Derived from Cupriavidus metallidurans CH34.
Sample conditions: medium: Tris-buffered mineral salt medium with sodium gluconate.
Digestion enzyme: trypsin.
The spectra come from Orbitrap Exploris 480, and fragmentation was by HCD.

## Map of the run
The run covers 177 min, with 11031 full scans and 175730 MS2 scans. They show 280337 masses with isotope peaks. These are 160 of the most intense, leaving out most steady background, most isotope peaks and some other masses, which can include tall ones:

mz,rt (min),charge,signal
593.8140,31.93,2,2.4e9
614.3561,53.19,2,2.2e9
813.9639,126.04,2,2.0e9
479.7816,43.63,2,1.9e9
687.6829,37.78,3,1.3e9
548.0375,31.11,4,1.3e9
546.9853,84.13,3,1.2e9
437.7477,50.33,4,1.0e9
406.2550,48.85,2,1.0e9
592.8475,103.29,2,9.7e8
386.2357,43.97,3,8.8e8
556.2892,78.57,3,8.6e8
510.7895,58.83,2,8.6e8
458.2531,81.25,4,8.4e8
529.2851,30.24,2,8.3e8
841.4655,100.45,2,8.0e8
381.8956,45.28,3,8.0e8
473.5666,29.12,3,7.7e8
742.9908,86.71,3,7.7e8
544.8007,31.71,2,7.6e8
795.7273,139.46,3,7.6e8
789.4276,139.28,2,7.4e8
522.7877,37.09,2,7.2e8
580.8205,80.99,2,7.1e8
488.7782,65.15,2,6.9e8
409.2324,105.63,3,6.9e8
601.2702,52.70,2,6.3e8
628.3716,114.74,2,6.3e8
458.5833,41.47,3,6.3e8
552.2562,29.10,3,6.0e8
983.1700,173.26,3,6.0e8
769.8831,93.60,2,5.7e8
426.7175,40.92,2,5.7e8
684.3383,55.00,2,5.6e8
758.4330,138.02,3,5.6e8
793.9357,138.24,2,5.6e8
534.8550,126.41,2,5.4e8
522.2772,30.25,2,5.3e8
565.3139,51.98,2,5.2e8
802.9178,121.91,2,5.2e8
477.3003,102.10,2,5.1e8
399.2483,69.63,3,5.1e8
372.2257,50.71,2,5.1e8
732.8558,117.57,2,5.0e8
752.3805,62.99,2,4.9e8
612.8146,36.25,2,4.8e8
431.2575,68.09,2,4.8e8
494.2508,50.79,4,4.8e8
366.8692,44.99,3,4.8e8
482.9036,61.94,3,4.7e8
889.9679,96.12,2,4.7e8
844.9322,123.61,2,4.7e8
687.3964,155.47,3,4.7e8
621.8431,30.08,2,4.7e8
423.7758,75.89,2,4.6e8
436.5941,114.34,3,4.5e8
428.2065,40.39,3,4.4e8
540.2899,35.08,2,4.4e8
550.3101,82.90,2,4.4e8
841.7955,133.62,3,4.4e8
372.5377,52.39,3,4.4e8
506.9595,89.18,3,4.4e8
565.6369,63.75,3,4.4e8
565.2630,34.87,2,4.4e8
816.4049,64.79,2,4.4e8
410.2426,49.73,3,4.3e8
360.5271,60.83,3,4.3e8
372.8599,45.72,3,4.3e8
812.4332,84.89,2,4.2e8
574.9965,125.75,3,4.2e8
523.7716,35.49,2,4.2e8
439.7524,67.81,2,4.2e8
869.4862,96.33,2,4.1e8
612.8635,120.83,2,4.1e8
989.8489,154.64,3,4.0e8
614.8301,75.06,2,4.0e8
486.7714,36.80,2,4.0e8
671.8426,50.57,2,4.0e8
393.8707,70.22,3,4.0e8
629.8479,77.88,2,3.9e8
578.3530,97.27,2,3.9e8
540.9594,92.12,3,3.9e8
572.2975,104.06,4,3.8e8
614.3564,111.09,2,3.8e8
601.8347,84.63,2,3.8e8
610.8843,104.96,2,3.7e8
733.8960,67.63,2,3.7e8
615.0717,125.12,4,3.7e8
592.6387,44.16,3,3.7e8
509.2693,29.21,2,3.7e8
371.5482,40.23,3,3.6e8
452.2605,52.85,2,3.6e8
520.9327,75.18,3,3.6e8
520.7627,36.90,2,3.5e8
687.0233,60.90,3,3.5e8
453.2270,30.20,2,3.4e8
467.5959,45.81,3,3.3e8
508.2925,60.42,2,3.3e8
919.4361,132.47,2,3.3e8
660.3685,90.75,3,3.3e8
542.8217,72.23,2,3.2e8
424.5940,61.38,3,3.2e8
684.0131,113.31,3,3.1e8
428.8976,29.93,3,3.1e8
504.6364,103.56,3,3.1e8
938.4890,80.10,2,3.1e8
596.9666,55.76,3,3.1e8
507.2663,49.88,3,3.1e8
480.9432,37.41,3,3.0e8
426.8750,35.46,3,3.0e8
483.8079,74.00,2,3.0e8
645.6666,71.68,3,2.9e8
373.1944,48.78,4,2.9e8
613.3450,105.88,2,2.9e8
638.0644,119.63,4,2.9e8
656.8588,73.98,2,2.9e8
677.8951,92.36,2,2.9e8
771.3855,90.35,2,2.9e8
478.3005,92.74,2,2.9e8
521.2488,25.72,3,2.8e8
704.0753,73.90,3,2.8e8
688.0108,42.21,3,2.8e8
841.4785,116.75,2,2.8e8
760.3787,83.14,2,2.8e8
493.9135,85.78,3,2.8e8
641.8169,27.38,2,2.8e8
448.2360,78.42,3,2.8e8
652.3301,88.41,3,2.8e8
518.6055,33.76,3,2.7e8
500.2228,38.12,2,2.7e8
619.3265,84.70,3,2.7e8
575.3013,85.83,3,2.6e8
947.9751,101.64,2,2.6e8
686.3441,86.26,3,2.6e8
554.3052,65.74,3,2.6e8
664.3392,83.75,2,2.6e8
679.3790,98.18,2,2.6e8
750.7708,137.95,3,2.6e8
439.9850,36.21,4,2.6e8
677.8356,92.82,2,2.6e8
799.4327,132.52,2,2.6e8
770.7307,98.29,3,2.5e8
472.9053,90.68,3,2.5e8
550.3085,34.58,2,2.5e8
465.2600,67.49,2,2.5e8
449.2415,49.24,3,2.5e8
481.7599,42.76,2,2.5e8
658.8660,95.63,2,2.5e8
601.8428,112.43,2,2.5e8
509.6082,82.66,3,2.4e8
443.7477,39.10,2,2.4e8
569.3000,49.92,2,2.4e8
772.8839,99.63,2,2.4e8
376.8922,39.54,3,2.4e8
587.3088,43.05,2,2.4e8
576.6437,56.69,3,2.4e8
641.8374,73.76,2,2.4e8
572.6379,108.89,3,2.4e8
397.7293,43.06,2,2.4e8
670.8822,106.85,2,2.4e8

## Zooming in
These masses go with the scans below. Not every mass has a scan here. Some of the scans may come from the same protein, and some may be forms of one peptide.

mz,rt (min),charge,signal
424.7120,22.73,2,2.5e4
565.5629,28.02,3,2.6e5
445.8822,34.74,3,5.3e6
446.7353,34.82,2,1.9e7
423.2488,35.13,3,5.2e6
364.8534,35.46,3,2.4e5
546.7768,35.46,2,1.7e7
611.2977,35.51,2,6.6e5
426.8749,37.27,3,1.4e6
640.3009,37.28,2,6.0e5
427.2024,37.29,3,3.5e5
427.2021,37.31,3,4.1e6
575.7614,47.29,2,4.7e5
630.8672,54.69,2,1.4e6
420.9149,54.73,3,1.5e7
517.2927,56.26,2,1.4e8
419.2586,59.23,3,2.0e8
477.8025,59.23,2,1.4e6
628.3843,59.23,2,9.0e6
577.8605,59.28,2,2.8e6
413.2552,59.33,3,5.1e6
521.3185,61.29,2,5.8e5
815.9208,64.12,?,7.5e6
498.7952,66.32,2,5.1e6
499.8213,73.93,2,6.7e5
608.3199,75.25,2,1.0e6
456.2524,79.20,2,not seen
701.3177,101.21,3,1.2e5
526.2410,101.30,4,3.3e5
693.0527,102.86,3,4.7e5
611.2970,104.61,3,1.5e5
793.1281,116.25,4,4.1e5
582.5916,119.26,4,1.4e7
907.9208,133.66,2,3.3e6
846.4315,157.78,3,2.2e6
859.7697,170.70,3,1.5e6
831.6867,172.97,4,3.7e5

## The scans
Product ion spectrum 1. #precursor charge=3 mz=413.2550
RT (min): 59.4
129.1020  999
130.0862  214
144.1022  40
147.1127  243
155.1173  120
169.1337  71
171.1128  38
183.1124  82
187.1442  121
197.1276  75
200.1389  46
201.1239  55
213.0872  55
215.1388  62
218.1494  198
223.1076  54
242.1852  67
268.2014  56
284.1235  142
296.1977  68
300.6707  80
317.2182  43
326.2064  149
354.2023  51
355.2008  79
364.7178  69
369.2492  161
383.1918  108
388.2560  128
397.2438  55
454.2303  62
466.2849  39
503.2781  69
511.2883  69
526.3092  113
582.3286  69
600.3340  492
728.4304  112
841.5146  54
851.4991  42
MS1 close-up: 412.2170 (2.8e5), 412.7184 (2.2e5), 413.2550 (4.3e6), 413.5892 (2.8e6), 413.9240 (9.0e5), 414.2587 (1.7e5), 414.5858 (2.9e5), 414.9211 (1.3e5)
Match: TLS[Dehydrated]IIKPDAVAK - 55% / T[Dehydrated]LSIIKPDAVAK - 30%
Annotated peaks (first sequence): 129.1020 y_1-H2O, 130.0862 y_1-NH3, 147.1127 y_1, 155.1173 internal LS[Dehydrated]-CO, 171.1128 internal AV, 183.1124 internal LS[Dehydrated], 187.1442 a_2, 197.1276 b_2-H2O, 200.1389 y_2-H2O, 201.1239 y_2-NH3, 213.0872 internal PD, 215.1388 b_2, 218.1494 y_2, 242.1852 internal IK, 284.1235 internal PDA, 296.1977 internal LS[Dehydrated]I, 300.6707 y_6++, 317.2182 y_3, 364.7178 y_7++, 369.2492 a_4, 383.1918 internal PDAV, 388.2560 y_4, 397.2438 b_4, 454.2303 internal PDAVA, 503.2781 y_5, 582.3286 y_6-H2O, 600.3340 y_6, 728.4304 y_7, 841.5146 y_8

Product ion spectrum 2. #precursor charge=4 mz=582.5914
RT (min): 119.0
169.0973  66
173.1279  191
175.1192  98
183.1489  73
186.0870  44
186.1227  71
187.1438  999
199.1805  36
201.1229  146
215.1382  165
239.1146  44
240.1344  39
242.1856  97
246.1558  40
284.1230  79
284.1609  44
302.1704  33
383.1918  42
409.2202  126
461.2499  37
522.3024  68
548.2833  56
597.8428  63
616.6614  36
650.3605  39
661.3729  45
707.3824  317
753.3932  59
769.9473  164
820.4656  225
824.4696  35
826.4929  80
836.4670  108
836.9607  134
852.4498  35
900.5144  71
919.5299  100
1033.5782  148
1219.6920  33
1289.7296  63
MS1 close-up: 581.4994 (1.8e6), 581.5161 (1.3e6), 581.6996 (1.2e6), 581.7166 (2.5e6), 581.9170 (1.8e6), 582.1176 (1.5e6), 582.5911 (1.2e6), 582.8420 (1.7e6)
Match: TLSIIKPDAVAK[Carbamidomethyl]NVIGQIYAR - 70%
Annotated peaks: 173.1279 internal LS-CO, 175.1192 y_1, 186.0870 internal GQ, 187.1438 a_2, 201.1229 internal LS, 215.1382 b_2, 242.1856 internal IK, 246.1558 y_2, 284.1230 internal PDA, 284.1609 b_3-H2O, 302.1704 b_3, 383.1918 internal PDAV, 409.2202 y_3, 522.3024 y_4, 650.3605 y_5, 707.3824 y_6, 820.4656 y_7, 836.4670 y_15++, 900.5144 y_16++, 919.5299 y_8, 1033.5782 y_9, 1289.7296 y_11

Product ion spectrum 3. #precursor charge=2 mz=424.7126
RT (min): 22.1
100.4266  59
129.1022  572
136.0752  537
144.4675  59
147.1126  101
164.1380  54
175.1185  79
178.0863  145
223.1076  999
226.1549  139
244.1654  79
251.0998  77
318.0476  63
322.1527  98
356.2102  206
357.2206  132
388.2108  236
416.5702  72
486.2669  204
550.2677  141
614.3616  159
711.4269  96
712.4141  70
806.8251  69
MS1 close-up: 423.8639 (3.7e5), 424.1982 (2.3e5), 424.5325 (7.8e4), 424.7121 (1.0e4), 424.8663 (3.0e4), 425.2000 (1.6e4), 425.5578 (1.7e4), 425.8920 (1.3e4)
Match: KPEEM[Oxidation]AK - 30%
Annotated peaks: 129.1022 y_1-H2O, 147.1126 y_1, 226.1549 b_2

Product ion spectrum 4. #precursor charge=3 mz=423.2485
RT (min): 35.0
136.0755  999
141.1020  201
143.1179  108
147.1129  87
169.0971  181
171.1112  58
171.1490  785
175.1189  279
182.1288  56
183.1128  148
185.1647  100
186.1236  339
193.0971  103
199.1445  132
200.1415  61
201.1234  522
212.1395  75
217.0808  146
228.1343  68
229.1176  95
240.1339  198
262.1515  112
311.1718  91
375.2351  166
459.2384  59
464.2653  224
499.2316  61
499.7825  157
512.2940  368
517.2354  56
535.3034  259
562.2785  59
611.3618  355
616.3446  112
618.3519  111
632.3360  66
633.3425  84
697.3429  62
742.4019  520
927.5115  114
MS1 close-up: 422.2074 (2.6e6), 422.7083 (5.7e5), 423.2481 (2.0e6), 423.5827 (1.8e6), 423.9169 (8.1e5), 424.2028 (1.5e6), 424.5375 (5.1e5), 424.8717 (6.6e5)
Match: VVAAK[Carbamidomethyl]MVHLSR - 90%
Annotated peaks: 143.1179 internal VA-CO, 171.1112 internal VA, 171.1490 a_2, 175.1189 y_1, 183.1128 internal LS-H2O, 199.1445 b_2, 201.1234 internal LS, 262.1515 y_2, 375.2351 y_3, 459.2384 internal AAK[Carbamidomethyl]M, 464.2653 y_7++, 499.7825 y_8++, 512.2940 y_4, 535.3034 y_9++, 611.3618 y_5, 742.4019 y_6, 927.5115 y_7

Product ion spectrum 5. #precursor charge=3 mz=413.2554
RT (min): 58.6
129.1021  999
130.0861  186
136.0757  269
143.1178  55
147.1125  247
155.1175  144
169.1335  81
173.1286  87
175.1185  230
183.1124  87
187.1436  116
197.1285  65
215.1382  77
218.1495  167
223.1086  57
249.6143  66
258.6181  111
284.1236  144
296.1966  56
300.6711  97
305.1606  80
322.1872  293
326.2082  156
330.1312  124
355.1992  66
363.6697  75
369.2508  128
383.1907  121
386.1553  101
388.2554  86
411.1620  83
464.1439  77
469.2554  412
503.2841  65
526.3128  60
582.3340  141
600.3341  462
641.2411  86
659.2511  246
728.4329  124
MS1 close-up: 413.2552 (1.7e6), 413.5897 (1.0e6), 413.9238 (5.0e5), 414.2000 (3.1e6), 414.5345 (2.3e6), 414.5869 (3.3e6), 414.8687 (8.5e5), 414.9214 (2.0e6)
Match: TLS[Dehydrated]IIKPDAVAK - 55% / T[Dehydrated]LSIIKPDAVAK - 35%
Annotated peaks (first sequence): 129.1021 y_1-H2O, 130.0861 y_1-NH3, 147.1125 y_1, 187.1436 a_2, 197.1285 b_2-H2O, 215.1382 b_2, 218.1495 y_2, 284.1236 internal PDA, 296.1966 internal LS[Dehydrated]I, 300.6711 y_6++, 383.1907 internal PDAV, 388.2554 y_4, 503.2841 y_5, 600.3341 y_6, 728.4329 y_7

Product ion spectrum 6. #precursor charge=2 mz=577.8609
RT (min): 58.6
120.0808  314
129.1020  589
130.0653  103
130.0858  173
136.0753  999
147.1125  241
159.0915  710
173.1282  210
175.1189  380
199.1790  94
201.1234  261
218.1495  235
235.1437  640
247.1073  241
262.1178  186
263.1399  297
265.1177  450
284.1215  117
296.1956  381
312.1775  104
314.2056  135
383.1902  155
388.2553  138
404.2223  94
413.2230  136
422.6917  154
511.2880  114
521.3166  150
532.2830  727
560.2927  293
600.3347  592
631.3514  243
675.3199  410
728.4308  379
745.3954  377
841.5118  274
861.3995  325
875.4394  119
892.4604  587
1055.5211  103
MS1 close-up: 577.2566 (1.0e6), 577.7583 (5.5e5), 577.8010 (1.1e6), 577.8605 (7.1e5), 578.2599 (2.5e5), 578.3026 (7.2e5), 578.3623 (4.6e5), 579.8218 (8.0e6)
Match: LSIIKPDAVAK - 99%
Annotated peaks: 129.1020 y_1-H2O, 130.0858 y_1-NH3, 147.1125 y_1, 173.1282 a_2, 201.1234 b_2, 218.1495 y_2, 284.1215 internal PDA, 296.1956 b_3-H2O, 314.2056 b_3, 383.1902 internal PDAV, 388.2553 y_4, 521.3166 y_10++, 600.3347 y_6, 728.4308 y_7, 841.5118 y_8

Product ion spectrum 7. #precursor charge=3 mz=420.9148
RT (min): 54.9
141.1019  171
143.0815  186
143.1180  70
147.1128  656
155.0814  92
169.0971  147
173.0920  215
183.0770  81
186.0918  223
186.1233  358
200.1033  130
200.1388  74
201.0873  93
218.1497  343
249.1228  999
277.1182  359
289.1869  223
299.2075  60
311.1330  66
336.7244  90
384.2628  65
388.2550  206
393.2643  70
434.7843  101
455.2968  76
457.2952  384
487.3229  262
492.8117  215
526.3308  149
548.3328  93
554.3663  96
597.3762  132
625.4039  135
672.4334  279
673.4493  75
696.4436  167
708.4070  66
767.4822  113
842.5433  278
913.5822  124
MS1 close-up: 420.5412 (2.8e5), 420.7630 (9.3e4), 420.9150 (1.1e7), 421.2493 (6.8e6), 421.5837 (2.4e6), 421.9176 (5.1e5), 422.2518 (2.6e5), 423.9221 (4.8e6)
Match: FEAAGLK[Carbamidomethyl]VVAAK - 90%
Annotated peaks: 143.0815 internal AA, 147.1128 y_1, 173.0920 internal EA-CO, 183.0770 internal EA-H2O, 200.1033 internal AAG, 200.1388 y_2-H2O, 201.0873 internal EA, 218.1497 y_2, 249.1228 a_2, 277.1182 b_2, 289.1869 y_3, 299.2075 internal LK[Carbamidomethyl], 336.7244 y_6++, 384.2628 internal K[Carbamidomethyl]VV, 388.2550 y_4, 393.2643 y_7++, 455.2968 internal GLK[Carbamidomethyl]V, 457.2952 y_9++, 487.3229 y_5, 492.8117 y_10++, 548.3328 y_11-H2O++, 672.4334 y_6, 842.5433 y_8, 913.5822 y_9

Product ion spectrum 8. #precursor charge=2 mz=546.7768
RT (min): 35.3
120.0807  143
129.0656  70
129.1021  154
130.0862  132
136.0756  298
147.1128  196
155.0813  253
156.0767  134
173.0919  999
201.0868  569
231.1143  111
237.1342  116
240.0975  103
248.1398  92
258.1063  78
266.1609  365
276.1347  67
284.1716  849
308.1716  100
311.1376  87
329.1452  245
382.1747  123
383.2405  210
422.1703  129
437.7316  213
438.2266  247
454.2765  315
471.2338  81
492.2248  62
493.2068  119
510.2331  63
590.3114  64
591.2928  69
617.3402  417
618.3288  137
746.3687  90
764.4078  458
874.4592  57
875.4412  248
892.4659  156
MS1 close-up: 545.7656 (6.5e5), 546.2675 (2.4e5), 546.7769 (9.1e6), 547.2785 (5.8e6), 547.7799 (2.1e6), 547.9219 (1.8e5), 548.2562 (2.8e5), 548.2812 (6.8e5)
Match: AEQFYAVHK - 99%
Annotated peaks: 120.0807 immonium F, 129.1021 y_1-H2O, 130.0862 y_1-NH3, 136.0756 immonium Y, 147.1128 y_1, 173.0919 a_2, 201.0868 b_2, 237.1342 internal VH, 240.0975 internal EQ-H2O, 248.1398 internal QF-CO, 258.1063 internal EQ, 266.1609 y_2-H2O, 276.1347 internal QF, 284.1716 y_2, 308.1716 internal AVH, 311.1376 b_3-H2O, 329.1452 b_3, 382.1747 internal FYA, 383.2405 y_3, 438.2266 y_7-NH3++, 454.2765 y_4, 471.2338 internal YAVH, 510.2331 internal QFYA, 617.3402 y_5, 764.4078 y_6, 875.4412 y_7-NH3, 892.4659 y_7

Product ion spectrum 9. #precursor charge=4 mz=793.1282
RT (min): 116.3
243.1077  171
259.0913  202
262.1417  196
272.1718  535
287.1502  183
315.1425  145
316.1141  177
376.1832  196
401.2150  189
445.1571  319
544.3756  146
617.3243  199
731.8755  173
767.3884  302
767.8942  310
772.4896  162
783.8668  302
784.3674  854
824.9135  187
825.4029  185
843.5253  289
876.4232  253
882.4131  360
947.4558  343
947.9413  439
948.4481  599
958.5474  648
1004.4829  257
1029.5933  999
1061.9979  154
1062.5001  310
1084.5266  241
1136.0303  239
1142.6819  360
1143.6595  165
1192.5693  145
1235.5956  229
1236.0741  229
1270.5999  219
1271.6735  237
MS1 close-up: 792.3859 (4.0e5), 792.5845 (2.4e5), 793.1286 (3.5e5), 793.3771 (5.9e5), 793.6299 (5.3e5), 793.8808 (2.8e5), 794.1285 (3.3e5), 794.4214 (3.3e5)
Match: AESANQVSLFDLMDDAGASHRPELVDEPR - 90%
Annotated peaks: 272.1718 y_2, 401.2150 y_3, 731.8755 y_13++, 767.3884 y_14++, 767.8942 y_14++ 13C, 824.9135 y_15++, 882.4131 y_16++, 947.9413 y_17++, 948.4481 y_17++ 13C, 1004.4829 y_18++, 1061.9979 y_19++, 1062.5001 y_19++ 13C, 1235.5956 y_22++

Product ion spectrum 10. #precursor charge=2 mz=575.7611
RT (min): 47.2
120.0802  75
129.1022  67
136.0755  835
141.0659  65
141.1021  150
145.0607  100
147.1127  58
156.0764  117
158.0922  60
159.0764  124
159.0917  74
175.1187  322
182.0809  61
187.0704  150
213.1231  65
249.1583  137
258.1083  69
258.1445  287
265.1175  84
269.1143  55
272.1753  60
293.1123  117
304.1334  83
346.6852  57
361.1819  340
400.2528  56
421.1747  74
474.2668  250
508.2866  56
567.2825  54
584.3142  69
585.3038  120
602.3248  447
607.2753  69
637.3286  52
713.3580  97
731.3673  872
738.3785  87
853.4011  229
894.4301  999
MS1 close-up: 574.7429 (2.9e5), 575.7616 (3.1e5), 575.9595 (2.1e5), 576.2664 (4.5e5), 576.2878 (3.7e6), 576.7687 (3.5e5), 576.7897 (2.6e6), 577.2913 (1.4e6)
Match: no reliable match

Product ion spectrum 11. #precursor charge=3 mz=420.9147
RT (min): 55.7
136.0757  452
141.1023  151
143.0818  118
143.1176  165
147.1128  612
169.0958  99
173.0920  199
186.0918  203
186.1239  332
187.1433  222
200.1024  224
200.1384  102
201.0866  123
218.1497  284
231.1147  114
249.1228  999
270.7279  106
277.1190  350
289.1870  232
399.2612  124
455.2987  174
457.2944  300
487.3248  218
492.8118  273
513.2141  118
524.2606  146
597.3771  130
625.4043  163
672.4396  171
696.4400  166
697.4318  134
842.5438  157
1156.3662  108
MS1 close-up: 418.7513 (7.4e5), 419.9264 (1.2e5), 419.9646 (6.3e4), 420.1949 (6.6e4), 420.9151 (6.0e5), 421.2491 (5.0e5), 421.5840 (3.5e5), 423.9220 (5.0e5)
Same precursor as scan 7. Recurring here: that scan's y_1, y_2, y_3, y_5, y_6, y_8, y_9++ and y_10++.
Match: FEAAGLK[Carbamidomethyl]VVAAK - 90%
Annotated peaks: 143.0818 internal AA, 147.1128 y_1, 173.0920 internal EA-CO, 200.1024 internal AAG, 200.1384 y_2-H2O, 201.0866 internal EA, 218.1497 y_2, 249.1228 a_2, 277.1190 b_2, 289.1870 y_3, 455.2987 internal GLK[Carbamidomethyl]V, 457.2944 y_9++, 487.3248 y_5, 492.8118 y_10++, 672.4396 y_6, 842.5438 y_8

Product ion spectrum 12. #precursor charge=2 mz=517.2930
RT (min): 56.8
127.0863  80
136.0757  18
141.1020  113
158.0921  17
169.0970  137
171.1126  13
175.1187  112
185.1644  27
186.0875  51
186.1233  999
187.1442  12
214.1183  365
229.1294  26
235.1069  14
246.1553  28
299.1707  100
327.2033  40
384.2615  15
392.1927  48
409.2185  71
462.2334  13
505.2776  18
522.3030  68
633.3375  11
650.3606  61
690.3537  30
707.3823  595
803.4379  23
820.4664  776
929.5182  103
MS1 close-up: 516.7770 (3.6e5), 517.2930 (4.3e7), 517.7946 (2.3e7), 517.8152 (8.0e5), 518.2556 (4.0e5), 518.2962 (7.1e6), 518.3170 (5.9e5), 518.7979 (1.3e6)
Match: NVIGQIYAR - 99%
Annotated peaks: 136.0757 immonium Y, 158.0921 y_1-NH3, 171.1126 internal IG, 175.1187 y_1, 186.0875 internal GQ, 186.1233 a_2, 214.1183 b_2, 229.1294 y_2-NH3, 235.1069 internal YA, 246.1553 y_2, 299.1707 internal IGQ, 327.2033 b_3, 392.1927 y_3-NH3, 409.2185 y_3, 462.2334 internal GQIY, 505.2776 y_4-NH3, 522.3030 y_4, 633.3375 y_5-NH3, 650.3606 y_5, 690.3537 y_6-NH3, 707.3823 y_6, 803.4379 y_7-NH3, 820.4664 y_7

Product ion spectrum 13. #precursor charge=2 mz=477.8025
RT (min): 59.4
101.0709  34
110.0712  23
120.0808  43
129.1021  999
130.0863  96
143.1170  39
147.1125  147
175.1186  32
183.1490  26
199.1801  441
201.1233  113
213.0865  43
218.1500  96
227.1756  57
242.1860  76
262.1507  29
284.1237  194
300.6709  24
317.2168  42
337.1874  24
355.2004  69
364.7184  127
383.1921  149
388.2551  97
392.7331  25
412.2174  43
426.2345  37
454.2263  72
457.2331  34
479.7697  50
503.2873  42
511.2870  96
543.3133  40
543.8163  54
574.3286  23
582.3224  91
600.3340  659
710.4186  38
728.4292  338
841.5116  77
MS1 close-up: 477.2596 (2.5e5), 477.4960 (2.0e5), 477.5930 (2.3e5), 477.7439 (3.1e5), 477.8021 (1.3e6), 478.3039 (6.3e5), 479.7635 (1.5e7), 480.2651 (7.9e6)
Compared with scan 6, the neutral mass is about 200.12 Da lighter. The peaks in common include scan 6's y_1, y_2, y_4, y_6, y_7 and y_8.
Match: IIKPDAVAK - 99%
Annotated peaks: 129.1021 y_1-H2O, 130.0863 y_1-NH3, 147.1125 y_1, 199.1801 a_2, 201.1233 y_2-NH3, 213.0865 internal PD, 218.1500 y_2, 227.1756 b_2, 242.1860 internal IK, 284.1237 internal PDA, 300.6709 y_6++, 317.2168 y_3, 364.7184 y_7++, 383.1921 internal PDAV, 388.2551 y_4, 412.2174 internal KPDA, 454.2263 internal PDAVA, 503.2873 y_5, 582.3224 y_6-H2O, 600.3340 y_6, 710.4186 y_7-H2O, 728.4292 y_7, 841.5116 y_8

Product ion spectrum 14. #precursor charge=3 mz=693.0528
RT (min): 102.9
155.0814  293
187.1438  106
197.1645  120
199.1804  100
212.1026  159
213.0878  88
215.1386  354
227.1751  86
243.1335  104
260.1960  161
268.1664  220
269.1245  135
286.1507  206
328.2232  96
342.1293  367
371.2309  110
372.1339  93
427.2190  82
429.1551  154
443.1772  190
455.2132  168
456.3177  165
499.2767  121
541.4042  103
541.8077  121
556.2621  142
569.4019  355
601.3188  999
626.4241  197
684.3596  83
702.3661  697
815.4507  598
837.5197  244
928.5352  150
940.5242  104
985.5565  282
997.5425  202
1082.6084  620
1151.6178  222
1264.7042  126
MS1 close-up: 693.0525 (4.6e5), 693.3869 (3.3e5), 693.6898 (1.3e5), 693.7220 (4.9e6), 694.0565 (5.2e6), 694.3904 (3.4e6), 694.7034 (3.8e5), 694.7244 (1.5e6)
Match: ELLTPYLAHVSQTPGVPVR - 60%
Annotated peaks: 215.1386 a_2, 243.1335 b_2, 328.2232 a_3, 940.5242 y_9

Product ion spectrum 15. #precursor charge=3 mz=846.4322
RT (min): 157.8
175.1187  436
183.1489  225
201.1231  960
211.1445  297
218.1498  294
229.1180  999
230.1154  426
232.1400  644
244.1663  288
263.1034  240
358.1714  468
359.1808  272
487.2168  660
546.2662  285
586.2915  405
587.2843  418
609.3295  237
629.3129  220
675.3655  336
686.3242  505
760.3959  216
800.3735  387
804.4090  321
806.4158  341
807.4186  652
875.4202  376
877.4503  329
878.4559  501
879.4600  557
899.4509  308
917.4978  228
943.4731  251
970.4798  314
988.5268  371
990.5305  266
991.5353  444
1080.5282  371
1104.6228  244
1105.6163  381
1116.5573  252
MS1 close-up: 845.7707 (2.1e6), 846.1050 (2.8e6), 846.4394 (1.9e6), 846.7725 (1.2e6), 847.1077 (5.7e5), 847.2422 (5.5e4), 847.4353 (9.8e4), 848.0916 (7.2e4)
Match: DLVDFM[Oxidation]VSGPVMIQALEGESAIAK with an M+1 precursor - 55% / DLVDFMVSGPVM[Oxidation]IQALEGESAIAK with an M+1 precursor - 30%
Annotated peaks (first sequence): 201.1231 a_2, 218.1498 y_2, 229.1180 b_2, 675.3655 y_7, 804.4090 y_8, 917.4978 y_9, 988.5268 y_10

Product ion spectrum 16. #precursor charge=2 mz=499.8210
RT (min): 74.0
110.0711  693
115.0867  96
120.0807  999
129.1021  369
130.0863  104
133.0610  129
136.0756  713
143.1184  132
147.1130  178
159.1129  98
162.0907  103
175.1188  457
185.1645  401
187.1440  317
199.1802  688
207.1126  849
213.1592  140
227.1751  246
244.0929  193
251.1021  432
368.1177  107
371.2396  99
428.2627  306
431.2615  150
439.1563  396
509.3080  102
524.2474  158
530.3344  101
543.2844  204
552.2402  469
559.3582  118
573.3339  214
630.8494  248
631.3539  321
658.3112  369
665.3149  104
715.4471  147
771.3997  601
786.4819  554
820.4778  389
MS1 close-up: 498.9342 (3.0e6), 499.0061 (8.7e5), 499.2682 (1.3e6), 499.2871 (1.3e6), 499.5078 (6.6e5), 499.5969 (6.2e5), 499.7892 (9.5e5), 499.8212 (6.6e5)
Match: VIAGVITGIR - 90%
Annotated peaks: 175.1188 y_1, 185.1645 a_2, 213.1592 b_2, 428.2627 y_4-H2O, 559.3582 y_5, 715.4471 y_7, 786.4819 y_8
Probably co-isolated: HDDAIIEATVAAAAK [z=3] - 147.1130 y_1, 368.1177 b_3, 431.2615 y_5, 439.1563 b_4, 552.2402 b_5

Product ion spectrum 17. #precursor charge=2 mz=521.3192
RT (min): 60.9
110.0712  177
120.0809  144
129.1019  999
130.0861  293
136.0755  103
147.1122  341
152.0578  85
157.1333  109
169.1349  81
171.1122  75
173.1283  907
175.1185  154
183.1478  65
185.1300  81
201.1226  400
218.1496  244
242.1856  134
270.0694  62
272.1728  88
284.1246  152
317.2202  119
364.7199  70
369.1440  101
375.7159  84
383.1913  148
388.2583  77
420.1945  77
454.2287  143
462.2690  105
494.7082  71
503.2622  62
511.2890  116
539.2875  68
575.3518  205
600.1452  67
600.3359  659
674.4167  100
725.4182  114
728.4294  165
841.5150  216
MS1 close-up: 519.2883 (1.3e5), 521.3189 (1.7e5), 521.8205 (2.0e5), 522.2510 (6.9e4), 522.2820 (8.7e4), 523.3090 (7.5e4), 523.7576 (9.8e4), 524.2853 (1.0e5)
Relative to scan 13, this peptide measures about 87.03 Da heavier. The peaks in common include scan 13's y_1, y_2, y_3, y_4, y_6, y_7, y_7++ and y_8.
Match: SIIKPDAVAK - 99%
Annotated peaks: 129.1019 y_1-H2O, 130.0861 y_1-NH3, 147.1122 y_1, 171.1122 internal AV, 173.1283 a_2, 201.1226 b_2, 218.1496 y_2, 242.1856 internal IK, 284.1246 internal PDA, 317.2202 y_3, 364.7199 y_7++, 383.1913 internal PDAV, 388.2583 y_4, 454.2287 internal PDAVA, 600.3359 y_6, 725.4182 b_7, 728.4294 y_7, 841.5150 y_8

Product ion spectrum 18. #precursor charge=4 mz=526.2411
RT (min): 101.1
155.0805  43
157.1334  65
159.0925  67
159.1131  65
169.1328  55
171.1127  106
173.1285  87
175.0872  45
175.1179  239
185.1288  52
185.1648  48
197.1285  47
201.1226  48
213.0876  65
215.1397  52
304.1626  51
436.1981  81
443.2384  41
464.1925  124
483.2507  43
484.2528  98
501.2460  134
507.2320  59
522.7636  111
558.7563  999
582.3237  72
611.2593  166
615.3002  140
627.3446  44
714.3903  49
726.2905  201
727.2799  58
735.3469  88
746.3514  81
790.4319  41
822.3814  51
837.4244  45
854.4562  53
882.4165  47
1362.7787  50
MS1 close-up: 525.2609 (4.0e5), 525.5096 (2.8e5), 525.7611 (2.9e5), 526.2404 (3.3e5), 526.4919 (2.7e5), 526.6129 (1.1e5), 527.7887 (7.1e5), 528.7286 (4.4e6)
Match: AREERPFDDLFDFC[Carbamidomethyl]ER - 99%
Annotated peaks: 175.1179 y_1, 304.1626 y_2, 464.1925 y_3, 501.2460 b_8++, 558.7563 b_9++, 611.2593 y_4, 615.3002 b_10++, 726.2905 y_5, 746.3514 b_12++

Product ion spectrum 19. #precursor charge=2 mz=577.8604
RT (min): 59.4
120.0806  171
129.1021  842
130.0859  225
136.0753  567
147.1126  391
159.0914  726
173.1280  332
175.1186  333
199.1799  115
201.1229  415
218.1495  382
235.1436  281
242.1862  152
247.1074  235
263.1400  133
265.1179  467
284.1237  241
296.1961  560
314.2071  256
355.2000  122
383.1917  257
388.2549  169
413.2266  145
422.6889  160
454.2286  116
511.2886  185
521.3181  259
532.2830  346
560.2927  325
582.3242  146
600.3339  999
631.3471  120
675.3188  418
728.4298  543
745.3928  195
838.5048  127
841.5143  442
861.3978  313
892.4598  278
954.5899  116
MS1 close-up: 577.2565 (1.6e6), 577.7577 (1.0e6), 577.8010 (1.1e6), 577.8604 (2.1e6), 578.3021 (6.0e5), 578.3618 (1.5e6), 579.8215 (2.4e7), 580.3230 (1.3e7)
The same precursor as scan 6. Shared peaks include scan 6's b_3, y_1, y_2, y_4, y_6, y_7, y_8 and y_10++.
Match: LSIIKPDAVAK - 99%
Annotated peaks: 129.1021 y_1-H2O, 130.0859 y_1-NH3, 147.1126 y_1, 173.1280 a_2, 201.1229 b_2, 218.1495 y_2, 242.1862 internal IK, 284.1237 internal PDA, 296.1961 b_3-H2O, 314.2071 b_3, 383.1917 internal PDAV, 388.2549 y_4, 454.2286 internal PDAVA, 521.3181 y_10++, 582.3242 y_6-H2O, 600.3339 y_6, 728.4298 y_7, 838.5048 b_8, 841.5143 y_8, 954.5899 y_9

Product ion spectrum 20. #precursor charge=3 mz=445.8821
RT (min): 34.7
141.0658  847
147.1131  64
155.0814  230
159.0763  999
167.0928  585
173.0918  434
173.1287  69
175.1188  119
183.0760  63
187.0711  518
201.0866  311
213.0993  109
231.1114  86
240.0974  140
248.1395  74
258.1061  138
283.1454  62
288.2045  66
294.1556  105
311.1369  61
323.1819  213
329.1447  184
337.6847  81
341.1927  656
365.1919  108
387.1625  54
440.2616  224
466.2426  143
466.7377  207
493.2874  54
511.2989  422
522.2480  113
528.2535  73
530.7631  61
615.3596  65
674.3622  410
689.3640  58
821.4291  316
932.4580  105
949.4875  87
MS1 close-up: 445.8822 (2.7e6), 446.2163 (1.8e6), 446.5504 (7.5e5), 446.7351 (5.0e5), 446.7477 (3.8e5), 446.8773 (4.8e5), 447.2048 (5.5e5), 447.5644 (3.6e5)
Match: GEAEQFYAVH[Carbamidomethyl]K - 80% / GEAEQFYAVHK[Carbamidomethyl] - 5%
Annotated peaks (first sequence): 147.1131 y_1, 159.0763 a_2, 173.0918 internal EA-CO, 183.0760 internal EA-H2O, 187.0711 b_2, 201.0866 internal EA, 240.0974 b_3-H2O, 258.1061 b_3, 283.1454 internal FY-CO, 294.1556 internal VH[Carbamidomethyl], 311.1369 internal FY, 323.1819 y_2-H2O, 329.1447 internal AEQ, 337.6847 y_5++, 341.1927 y_2, 365.1919 internal AVH[Carbamidomethyl], 440.2616 y_3, 466.7377 y_7-NH3++, 493.2874 y_4-H2O, 511.2989 y_4, 528.2535 internal YAVH[Carbamidomethyl], 530.7631 y_8-H2O++, 674.3622 y_5, 821.4291 y_6, 932.4580 y_7-NH3, 949.4875 y_7

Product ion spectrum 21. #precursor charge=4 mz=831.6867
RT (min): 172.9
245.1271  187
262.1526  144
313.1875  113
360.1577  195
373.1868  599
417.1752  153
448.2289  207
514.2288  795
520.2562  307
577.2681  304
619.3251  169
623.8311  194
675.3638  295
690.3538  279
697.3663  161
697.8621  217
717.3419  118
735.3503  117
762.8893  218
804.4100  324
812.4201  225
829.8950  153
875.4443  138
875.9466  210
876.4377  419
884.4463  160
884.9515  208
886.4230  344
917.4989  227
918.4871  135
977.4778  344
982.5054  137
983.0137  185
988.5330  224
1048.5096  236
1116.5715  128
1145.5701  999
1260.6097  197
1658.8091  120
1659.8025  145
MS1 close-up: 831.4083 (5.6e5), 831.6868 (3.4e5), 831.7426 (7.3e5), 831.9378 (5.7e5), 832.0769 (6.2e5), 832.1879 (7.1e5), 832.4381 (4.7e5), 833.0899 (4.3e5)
Match: ARPFFK[Carbamidomethyl]DLVDFMVSGPVMIQALEGESAIAK - 35%
Annotated peaks: 313.1875 internal IQA, 373.1868 internal MIQ, 619.3251 b_5, 623.8311 b_10++, 675.3638 y_7, 697.3663 b_11++, 697.8621 b_11++ 13C, 762.8893 b_12++, 804.4100 y_8, 812.4201 b_13++, 875.4443 b_15-H2O++, 875.9466 b_15-NH3++, 884.4463 b_15++, 884.9515 b_15++ 13C, 917.4989 y_9, 982.5054 b_17++, 983.0137 b_17++ 13C, 988.5330 y_10, 1116.5715 y_11

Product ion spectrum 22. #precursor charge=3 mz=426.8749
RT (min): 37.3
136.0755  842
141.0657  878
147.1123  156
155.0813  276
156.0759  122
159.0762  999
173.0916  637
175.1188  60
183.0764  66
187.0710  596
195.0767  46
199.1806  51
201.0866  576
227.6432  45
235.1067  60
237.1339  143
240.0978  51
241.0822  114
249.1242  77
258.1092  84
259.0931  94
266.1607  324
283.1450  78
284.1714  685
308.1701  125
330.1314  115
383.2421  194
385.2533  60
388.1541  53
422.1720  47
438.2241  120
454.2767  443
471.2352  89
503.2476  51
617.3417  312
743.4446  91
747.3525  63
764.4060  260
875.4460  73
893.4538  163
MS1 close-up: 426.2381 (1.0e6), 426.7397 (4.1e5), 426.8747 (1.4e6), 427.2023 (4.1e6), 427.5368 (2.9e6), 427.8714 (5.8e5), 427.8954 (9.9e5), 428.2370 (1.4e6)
Relative to scan 8, this peptide measures about 186.06 Da heavier. Shared peaks include scan 8's y_1, y_2, y_3, y_4, y_5 and y_6.
Match: GEAEQFYAVHK - 99%
Annotated peaks: 136.0755 immonium Y, 147.1123 y_1, 159.0762 a_2, 173.0916 internal EA-CO, 183.0764 internal EA-H2O, 187.0710 b_2, 201.0866 internal EA, 227.6432 y_4++, 235.1067 internal YA, 237.1339 internal VH, 240.0978 b_3-H2O, 258.1092 b_3, 266.1607 y_2-H2O, 284.1714 y_2, 308.1701 internal AVH, 330.1314 internal EAE, 383.2421 y_3, 438.2241 y_7-NH3++, 454.2767 y_4, 471.2352 internal YAVH, 617.3417 y_5, 764.4060 y_6, 875.4460 y_7-NH3

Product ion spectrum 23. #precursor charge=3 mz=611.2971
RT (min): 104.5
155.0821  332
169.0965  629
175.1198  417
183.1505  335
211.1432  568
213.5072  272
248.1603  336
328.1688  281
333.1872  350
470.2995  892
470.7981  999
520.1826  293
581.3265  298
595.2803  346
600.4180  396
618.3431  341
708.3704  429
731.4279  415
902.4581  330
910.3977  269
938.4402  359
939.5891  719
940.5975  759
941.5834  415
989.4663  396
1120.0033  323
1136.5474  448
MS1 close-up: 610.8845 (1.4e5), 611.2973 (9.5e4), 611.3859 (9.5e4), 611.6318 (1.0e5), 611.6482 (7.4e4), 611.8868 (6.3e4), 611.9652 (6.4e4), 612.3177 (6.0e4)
Match: QALGYYFSGHLFDASR - 90%
Annotated peaks: 175.1198 y_1, 333.1872 y_3, 595.2803 y_5, 708.3704 y_6, 902.4581 y_8, 989.4663 y_9, 1136.5474 y_10

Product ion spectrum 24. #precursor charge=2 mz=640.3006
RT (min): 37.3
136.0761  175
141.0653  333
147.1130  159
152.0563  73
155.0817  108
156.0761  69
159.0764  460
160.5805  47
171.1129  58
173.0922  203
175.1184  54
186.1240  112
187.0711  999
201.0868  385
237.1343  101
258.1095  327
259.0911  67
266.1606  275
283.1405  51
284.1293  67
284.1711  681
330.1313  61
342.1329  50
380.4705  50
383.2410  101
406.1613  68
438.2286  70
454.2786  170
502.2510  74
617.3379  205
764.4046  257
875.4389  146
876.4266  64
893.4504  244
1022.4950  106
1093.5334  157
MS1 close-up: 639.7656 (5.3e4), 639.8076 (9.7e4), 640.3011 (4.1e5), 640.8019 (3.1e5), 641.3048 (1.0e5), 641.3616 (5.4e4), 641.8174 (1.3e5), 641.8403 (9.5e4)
Compared with scan 22, the neutral mass is about 0.98 Da heavier. The peaks in common include that scan's b_2, b_3, y_1, y_2, y_3, y_4, y_5 and y_6.
Match: GEAEQ[Deamidated]FYAVHK - 99%
Annotated peaks: 136.0761 immonium Y, 147.1130 y_1, 159.0764 a_2, 171.1129 internal AV, 173.0922 internal EA-CO, 187.0711 b_2, 201.0868 internal EA, 237.1343 internal VH, 258.1095 b_3, 259.0911 internal EQ[Deamidated], 266.1606 y_2-H2O, 284.1711 y_2, 330.1313 internal EAE, 383.2410 y_3, 406.1613 internal EQ[Deamidated]F, 454.2786 y_4, 617.3379 y_5, 764.4046 y_6, 876.4266 y_7-NH3, 893.4504 y_7, 1022.4950 y_8, 1093.5334 y_9

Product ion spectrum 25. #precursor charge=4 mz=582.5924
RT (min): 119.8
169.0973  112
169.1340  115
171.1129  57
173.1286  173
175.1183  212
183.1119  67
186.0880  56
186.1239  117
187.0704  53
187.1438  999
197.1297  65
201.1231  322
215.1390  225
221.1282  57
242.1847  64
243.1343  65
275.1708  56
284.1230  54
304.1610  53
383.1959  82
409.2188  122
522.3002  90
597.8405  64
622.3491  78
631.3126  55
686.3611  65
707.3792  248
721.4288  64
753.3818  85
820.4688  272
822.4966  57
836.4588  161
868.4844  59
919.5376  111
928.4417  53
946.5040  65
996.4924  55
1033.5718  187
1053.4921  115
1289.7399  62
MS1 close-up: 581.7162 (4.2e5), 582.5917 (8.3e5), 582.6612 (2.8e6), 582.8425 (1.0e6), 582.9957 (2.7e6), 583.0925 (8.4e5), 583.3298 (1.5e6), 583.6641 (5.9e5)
Against scan 12, this peptide measures about 1293.77 Da heavier. The peaks in common include scan 12's y_1, y_3, y_4, y_6 and y_7.
Match: TLSIIKPDAVAK[Carbamidomethyl]NVIGQIYAR - 70%
Annotated peaks: 171.1129 internal AV, 173.1286 internal LS-CO, 175.1183 y_1, 183.1119 internal LS-H2O, 186.0880 internal GQ, 187.0704 internal DA, 187.1438 a_2, 197.1297 b_2-H2O, 201.1231 internal LS, 215.1390 b_2, 242.1847 internal IK, 284.1230 internal PDA, 409.2188 y_3, 522.3002 y_4, 707.3792 y_6, 820.4688 y_7, 836.4588 y_15++, 919.5376 y_8, 1033.5718 y_9, 1289.7399 y_11

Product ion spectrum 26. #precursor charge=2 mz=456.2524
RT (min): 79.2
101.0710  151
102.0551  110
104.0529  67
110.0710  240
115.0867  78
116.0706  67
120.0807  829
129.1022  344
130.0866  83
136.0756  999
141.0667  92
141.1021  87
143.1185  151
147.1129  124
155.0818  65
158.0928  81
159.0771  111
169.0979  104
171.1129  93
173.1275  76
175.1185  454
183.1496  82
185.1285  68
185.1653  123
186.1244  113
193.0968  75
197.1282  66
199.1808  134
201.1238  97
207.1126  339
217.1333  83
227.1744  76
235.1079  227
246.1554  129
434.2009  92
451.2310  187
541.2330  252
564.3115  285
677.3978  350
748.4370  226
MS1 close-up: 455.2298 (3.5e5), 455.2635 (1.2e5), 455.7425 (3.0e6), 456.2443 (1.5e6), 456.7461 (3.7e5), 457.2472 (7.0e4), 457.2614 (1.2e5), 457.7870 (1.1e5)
Match: YALLFER - 99%
Annotated peaks: 102.0551 immonium E, 120.0807 immonium F, 136.0756 immonium Y, 158.0928 y_1-NH3, 175.1185 y_1, 185.1285 internal AL, 199.1808 internal LL-CO, 207.1126 a_2, 227.1744 internal LL, 235.1079 b_2, 434.2009 y_3-NH3, 451.2310 y_3, 564.3115 y_4, 677.3978 y_5, 748.4370 y_6

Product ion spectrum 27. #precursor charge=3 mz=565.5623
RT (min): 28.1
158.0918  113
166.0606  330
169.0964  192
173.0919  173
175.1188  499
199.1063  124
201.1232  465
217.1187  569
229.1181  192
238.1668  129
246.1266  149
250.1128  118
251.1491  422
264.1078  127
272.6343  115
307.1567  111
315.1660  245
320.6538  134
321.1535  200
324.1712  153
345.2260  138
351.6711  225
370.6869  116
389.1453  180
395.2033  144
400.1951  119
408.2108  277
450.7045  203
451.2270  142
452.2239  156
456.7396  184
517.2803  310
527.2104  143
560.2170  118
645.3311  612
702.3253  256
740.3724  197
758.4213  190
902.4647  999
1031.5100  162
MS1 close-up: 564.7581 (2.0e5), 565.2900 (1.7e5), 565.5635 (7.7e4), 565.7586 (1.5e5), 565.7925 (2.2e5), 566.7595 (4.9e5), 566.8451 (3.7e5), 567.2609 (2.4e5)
Match: unknown

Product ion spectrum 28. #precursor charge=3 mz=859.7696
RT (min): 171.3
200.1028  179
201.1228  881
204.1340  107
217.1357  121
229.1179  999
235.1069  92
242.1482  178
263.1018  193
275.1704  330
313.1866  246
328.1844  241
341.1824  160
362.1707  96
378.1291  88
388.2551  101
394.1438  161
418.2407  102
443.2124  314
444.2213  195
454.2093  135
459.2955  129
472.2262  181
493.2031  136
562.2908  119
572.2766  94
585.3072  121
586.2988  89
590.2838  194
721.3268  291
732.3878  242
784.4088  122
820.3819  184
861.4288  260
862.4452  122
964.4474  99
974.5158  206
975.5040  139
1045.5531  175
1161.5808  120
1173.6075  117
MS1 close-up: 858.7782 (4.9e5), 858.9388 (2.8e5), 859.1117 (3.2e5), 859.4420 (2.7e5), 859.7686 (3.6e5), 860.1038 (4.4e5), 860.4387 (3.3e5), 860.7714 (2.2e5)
Match: no peptide assigned

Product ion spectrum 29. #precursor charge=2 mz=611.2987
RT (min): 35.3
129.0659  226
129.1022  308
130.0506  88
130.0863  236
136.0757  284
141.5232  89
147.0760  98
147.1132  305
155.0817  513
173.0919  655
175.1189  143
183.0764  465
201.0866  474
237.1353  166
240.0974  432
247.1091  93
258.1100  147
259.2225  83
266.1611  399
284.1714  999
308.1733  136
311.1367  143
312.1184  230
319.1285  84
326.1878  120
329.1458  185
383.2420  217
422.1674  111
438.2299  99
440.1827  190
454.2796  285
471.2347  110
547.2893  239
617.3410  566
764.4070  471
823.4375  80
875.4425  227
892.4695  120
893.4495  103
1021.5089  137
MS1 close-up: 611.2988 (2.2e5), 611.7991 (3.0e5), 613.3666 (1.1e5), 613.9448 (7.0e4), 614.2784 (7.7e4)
Against scan 22, the neutral mass is about 57.02 Da lighter. Shared peaks include that scan's y_1, y_2, y_3, y_4, y_5 and y_6. Moved by the same mass: that scan's b_3 to 201.0866 (b_2 here).
Match: EAEQFYAVHK - 99%
Annotated peaks: 129.1022 y_1-H2O, 130.0863 y_1-NH3, 136.0757 immonium Y, 147.1132 y_1, 173.0919 a_2, 183.0764 b_2-H2O, 201.0866 b_2, 237.1353 internal VH, 240.0974 internal EQ-H2O, 258.1100 internal EQ, 266.1611 y_2-H2O, 284.1714 y_2, 308.1733 internal AVH, 311.1367 internal FY, 312.1184 b_3-H2O, 329.1458 internal AEQ, 383.2420 y_3, 438.2299 y_7-NH3++, 440.1827 b_4-H2O, 454.2796 y_4, 471.2347 internal YAVH, 617.3410 y_5, 764.4070 y_6, 875.4425 y_7-NH3, 892.4695 y_7, 1021.5089 y_8

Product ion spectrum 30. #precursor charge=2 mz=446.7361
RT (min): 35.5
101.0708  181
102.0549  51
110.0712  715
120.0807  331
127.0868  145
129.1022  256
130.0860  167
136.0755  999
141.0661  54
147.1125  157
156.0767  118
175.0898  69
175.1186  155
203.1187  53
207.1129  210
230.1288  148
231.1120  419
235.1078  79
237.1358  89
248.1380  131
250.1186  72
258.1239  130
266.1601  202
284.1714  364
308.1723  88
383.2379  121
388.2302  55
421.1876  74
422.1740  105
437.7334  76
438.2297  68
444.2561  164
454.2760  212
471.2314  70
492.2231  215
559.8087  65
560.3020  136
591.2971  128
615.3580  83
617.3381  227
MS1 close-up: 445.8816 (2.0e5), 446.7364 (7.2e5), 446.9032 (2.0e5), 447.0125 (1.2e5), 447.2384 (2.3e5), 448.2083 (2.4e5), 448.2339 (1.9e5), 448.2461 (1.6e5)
Against scan 8, the neutral mass is about 200.08 Da lighter. Recurring here: that scan's y_1, y_2, y_3, y_4 and y_5.
Match: QFYAVHK - 99%
Annotated peaks: 101.0708 a_1, 110.0712 immonium H, 120.0807 immonium F, 129.1022 y_1-H2O, 130.0860 y_1-NH3, 136.0755 immonium Y, 147.1125 y_1, 207.1129 internal YA-CO, 235.1078 internal YA, 237.1358 internal VH, 248.1380 a_2, 258.1239 b_2-H2O, 266.1601 y_2-H2O, 284.1714 y_2, 308.1723 internal AVH, 383.2379 y_3, 421.1876 b_3-H2O, 422.1740 b_3-NH3, 437.7334 prec-H2O++, 454.2760 y_4, 471.2314 internal YAVH, 492.2231 b_4-H2O, 591.2971 b_5-H2O, 617.3381 y_5

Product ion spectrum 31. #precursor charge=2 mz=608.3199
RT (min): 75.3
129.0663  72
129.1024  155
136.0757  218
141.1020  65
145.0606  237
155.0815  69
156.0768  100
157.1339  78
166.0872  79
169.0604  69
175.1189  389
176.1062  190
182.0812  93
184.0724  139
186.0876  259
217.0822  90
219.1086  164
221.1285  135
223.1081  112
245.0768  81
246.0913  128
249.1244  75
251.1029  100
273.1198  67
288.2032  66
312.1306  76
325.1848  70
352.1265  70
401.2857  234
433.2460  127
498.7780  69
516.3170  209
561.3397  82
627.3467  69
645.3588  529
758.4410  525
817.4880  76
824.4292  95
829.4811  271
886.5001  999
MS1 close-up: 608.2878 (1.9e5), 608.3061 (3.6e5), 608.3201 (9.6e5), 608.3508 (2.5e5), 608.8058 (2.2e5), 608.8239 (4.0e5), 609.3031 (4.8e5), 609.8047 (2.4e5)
Match: GSGQGAIEDILR - 99%
Annotated peaks: 129.0663 internal GA, 145.0606 b_2, 175.1189 y_1, 184.0724 b_3-H2O, 186.0876 internal GQ, 217.0822 internal ED-CO, 245.0768 internal ED, 273.1198 internal SGQ, 288.2032 y_2, 312.1306 b_4-H2O, 401.2857 y_3, 498.7780 y_9-H2O++, 516.3170 y_4, 627.3467 y_5-H2O, 645.3588 y_5, 758.4410 y_6, 829.4811 y_7, 886.5001 y_8

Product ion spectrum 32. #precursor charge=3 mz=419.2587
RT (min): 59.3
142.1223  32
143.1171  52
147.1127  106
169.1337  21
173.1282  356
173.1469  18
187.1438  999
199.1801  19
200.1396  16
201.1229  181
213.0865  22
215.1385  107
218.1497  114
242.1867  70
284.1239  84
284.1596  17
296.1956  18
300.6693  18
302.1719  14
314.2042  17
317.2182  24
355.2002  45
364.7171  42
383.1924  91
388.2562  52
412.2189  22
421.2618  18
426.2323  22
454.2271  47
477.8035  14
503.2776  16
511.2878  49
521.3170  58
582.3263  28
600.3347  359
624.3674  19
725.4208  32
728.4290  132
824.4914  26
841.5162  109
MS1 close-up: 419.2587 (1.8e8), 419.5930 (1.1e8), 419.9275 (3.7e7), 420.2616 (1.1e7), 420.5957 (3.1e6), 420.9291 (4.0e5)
Against scan 6, the neutral mass is about 101.05 Da heavier. Recurring here: scan 6's y_1, y_2, y_4, y_6, y_7, y_8 and y_10++. Shifted by that mass: that scan's b_2 to 302.1719 (b_3 here).
Match: TLSIIKPDAVAK - 99%
Annotated peaks: 147.1127 y_1, 187.1438 a_2, 200.1396 y_2-H2O, 201.1229 y_2-NH3, 213.0865 internal PD, 215.1385 b_2, 218.1497 y_2, 242.1867 internal IK, 284.1239 internal PDA, 284.1596 b_3-H2O, 300.6693 y_6++, 302.1719 b_3, 317.2182 y_3, 364.7171 y_7++, 383.1924 internal PDAV, 388.2562 y_4, 412.2189 internal KPDA, 421.2618 y_8++, 454.2271 internal PDAVA, 477.8035 y_9++, 503.2776 y_5, 521.3170 y_10++, 582.3263 y_6-H2O, 600.3347 y_6, 728.4290 y_7, 824.4914 y_8-NH3, 841.5162 y_8

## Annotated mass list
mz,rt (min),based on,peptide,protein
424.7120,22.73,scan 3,KPEEM[Oxidation]AK (only a guess),"dnaE, if the peptide is right"
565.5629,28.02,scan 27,no label,-
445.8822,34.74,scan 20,GEAEQFYAVH[Carbamidomethyl]K (site uncertain),ndk
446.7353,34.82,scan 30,QFYAVHK,ndk
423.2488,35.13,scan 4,VVAAK[Carbamidomethyl]MVHLSR,ndk
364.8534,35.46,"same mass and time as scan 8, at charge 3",AEQFYAVHK,ndk
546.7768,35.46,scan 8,AEQFYAVHK,ndk
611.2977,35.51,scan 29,EAEQFYAVHK,ndk
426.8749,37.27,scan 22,GEAEQFYAVHK,ndk
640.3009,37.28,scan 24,GEAEQ[Deamidated]FYAVHK,ndk
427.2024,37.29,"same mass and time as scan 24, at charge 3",GEAEQ[Deamidated]FYAVHK,ndk
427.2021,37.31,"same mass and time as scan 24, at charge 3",GEAEQ[Deamidated]FYAVHK,ndk
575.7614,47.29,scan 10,no label,-
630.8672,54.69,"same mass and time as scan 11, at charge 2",FEAAGLK[Carbamidomethyl]VVAAK,ndk
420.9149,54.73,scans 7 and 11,FEAAGLK[Carbamidomethyl]VVAAK,ndk
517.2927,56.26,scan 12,NVIGQIYAR,ndk
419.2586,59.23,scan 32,TLSIIKPDAVAK,ndk
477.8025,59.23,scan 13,IIKPDAVAK,ndk
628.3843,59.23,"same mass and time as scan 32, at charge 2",TLSIIKPDAVAK,ndk
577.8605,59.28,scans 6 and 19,LSIIKPDAVAK,ndk
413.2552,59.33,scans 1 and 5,TLS[Dehydrated]IIKPDAVAK (site uncertain),ndk
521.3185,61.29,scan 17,SIIKPDAVAK,ndk
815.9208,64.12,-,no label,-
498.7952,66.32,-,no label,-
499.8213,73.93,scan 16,VIAGVITGIR,dnaE
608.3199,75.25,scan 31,GSGQGAIEDILR,dnaE
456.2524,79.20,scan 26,YALLFER,dnaE
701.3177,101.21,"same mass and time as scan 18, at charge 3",AREERPFDDLFDFC[Carbamidomethyl]ER,dnaE
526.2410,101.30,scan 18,AREERPFDDLFDFC[Carbamidomethyl]ER,dnaE
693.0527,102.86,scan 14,ELLTPYLAHVSQTPGVPVR (uncertain),"dnaE, if the peptide is right"
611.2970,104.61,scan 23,QALGYYFSGHLFDASR,dnaE
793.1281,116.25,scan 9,AESANQVSLFDLMDDAGASHRPELVDEPR,dnaE
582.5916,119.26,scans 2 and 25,TLSIIKPDAVAK[Carbamidomethyl]NVIGQIYAR (uncertain),"ndk, if the peptide is right"
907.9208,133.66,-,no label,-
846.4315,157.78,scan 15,DLVDFM[Oxidation]VSGPVMIQALEGESAIAK with an M+1 precursor (site uncertain),ndk
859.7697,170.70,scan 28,no label,-
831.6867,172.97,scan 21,ARPFFK[Carbamidomethyl]DLVDFMVSGPVMIQALEGESAIAK (only a guess),"ndk, if the peptide is right"

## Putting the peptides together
- Scans 1, 4, 5, 6, 7, 8, 11, 12, 13, 15, 17, 19, 20, 22, 24, 29, 30 and 32: 12 peptides of Nucleoside diphosphate kinase (ndk, Q1LLI7). These scans cover residues 6-55 and 62-85 of its 141 residues. Scans 2, 21 and 25 may belong here too.
- Scans 9, 16, 18, 23, 26 and 31: 6 peptides of DNA polymerase III subunit alpha (dnaE, Q1LQD6). These scans cover residues 401-407, 852-879, 924-952, 964-979 and 1012-1021 of its 1176 residues. Scans 3 and 14 may belong here too.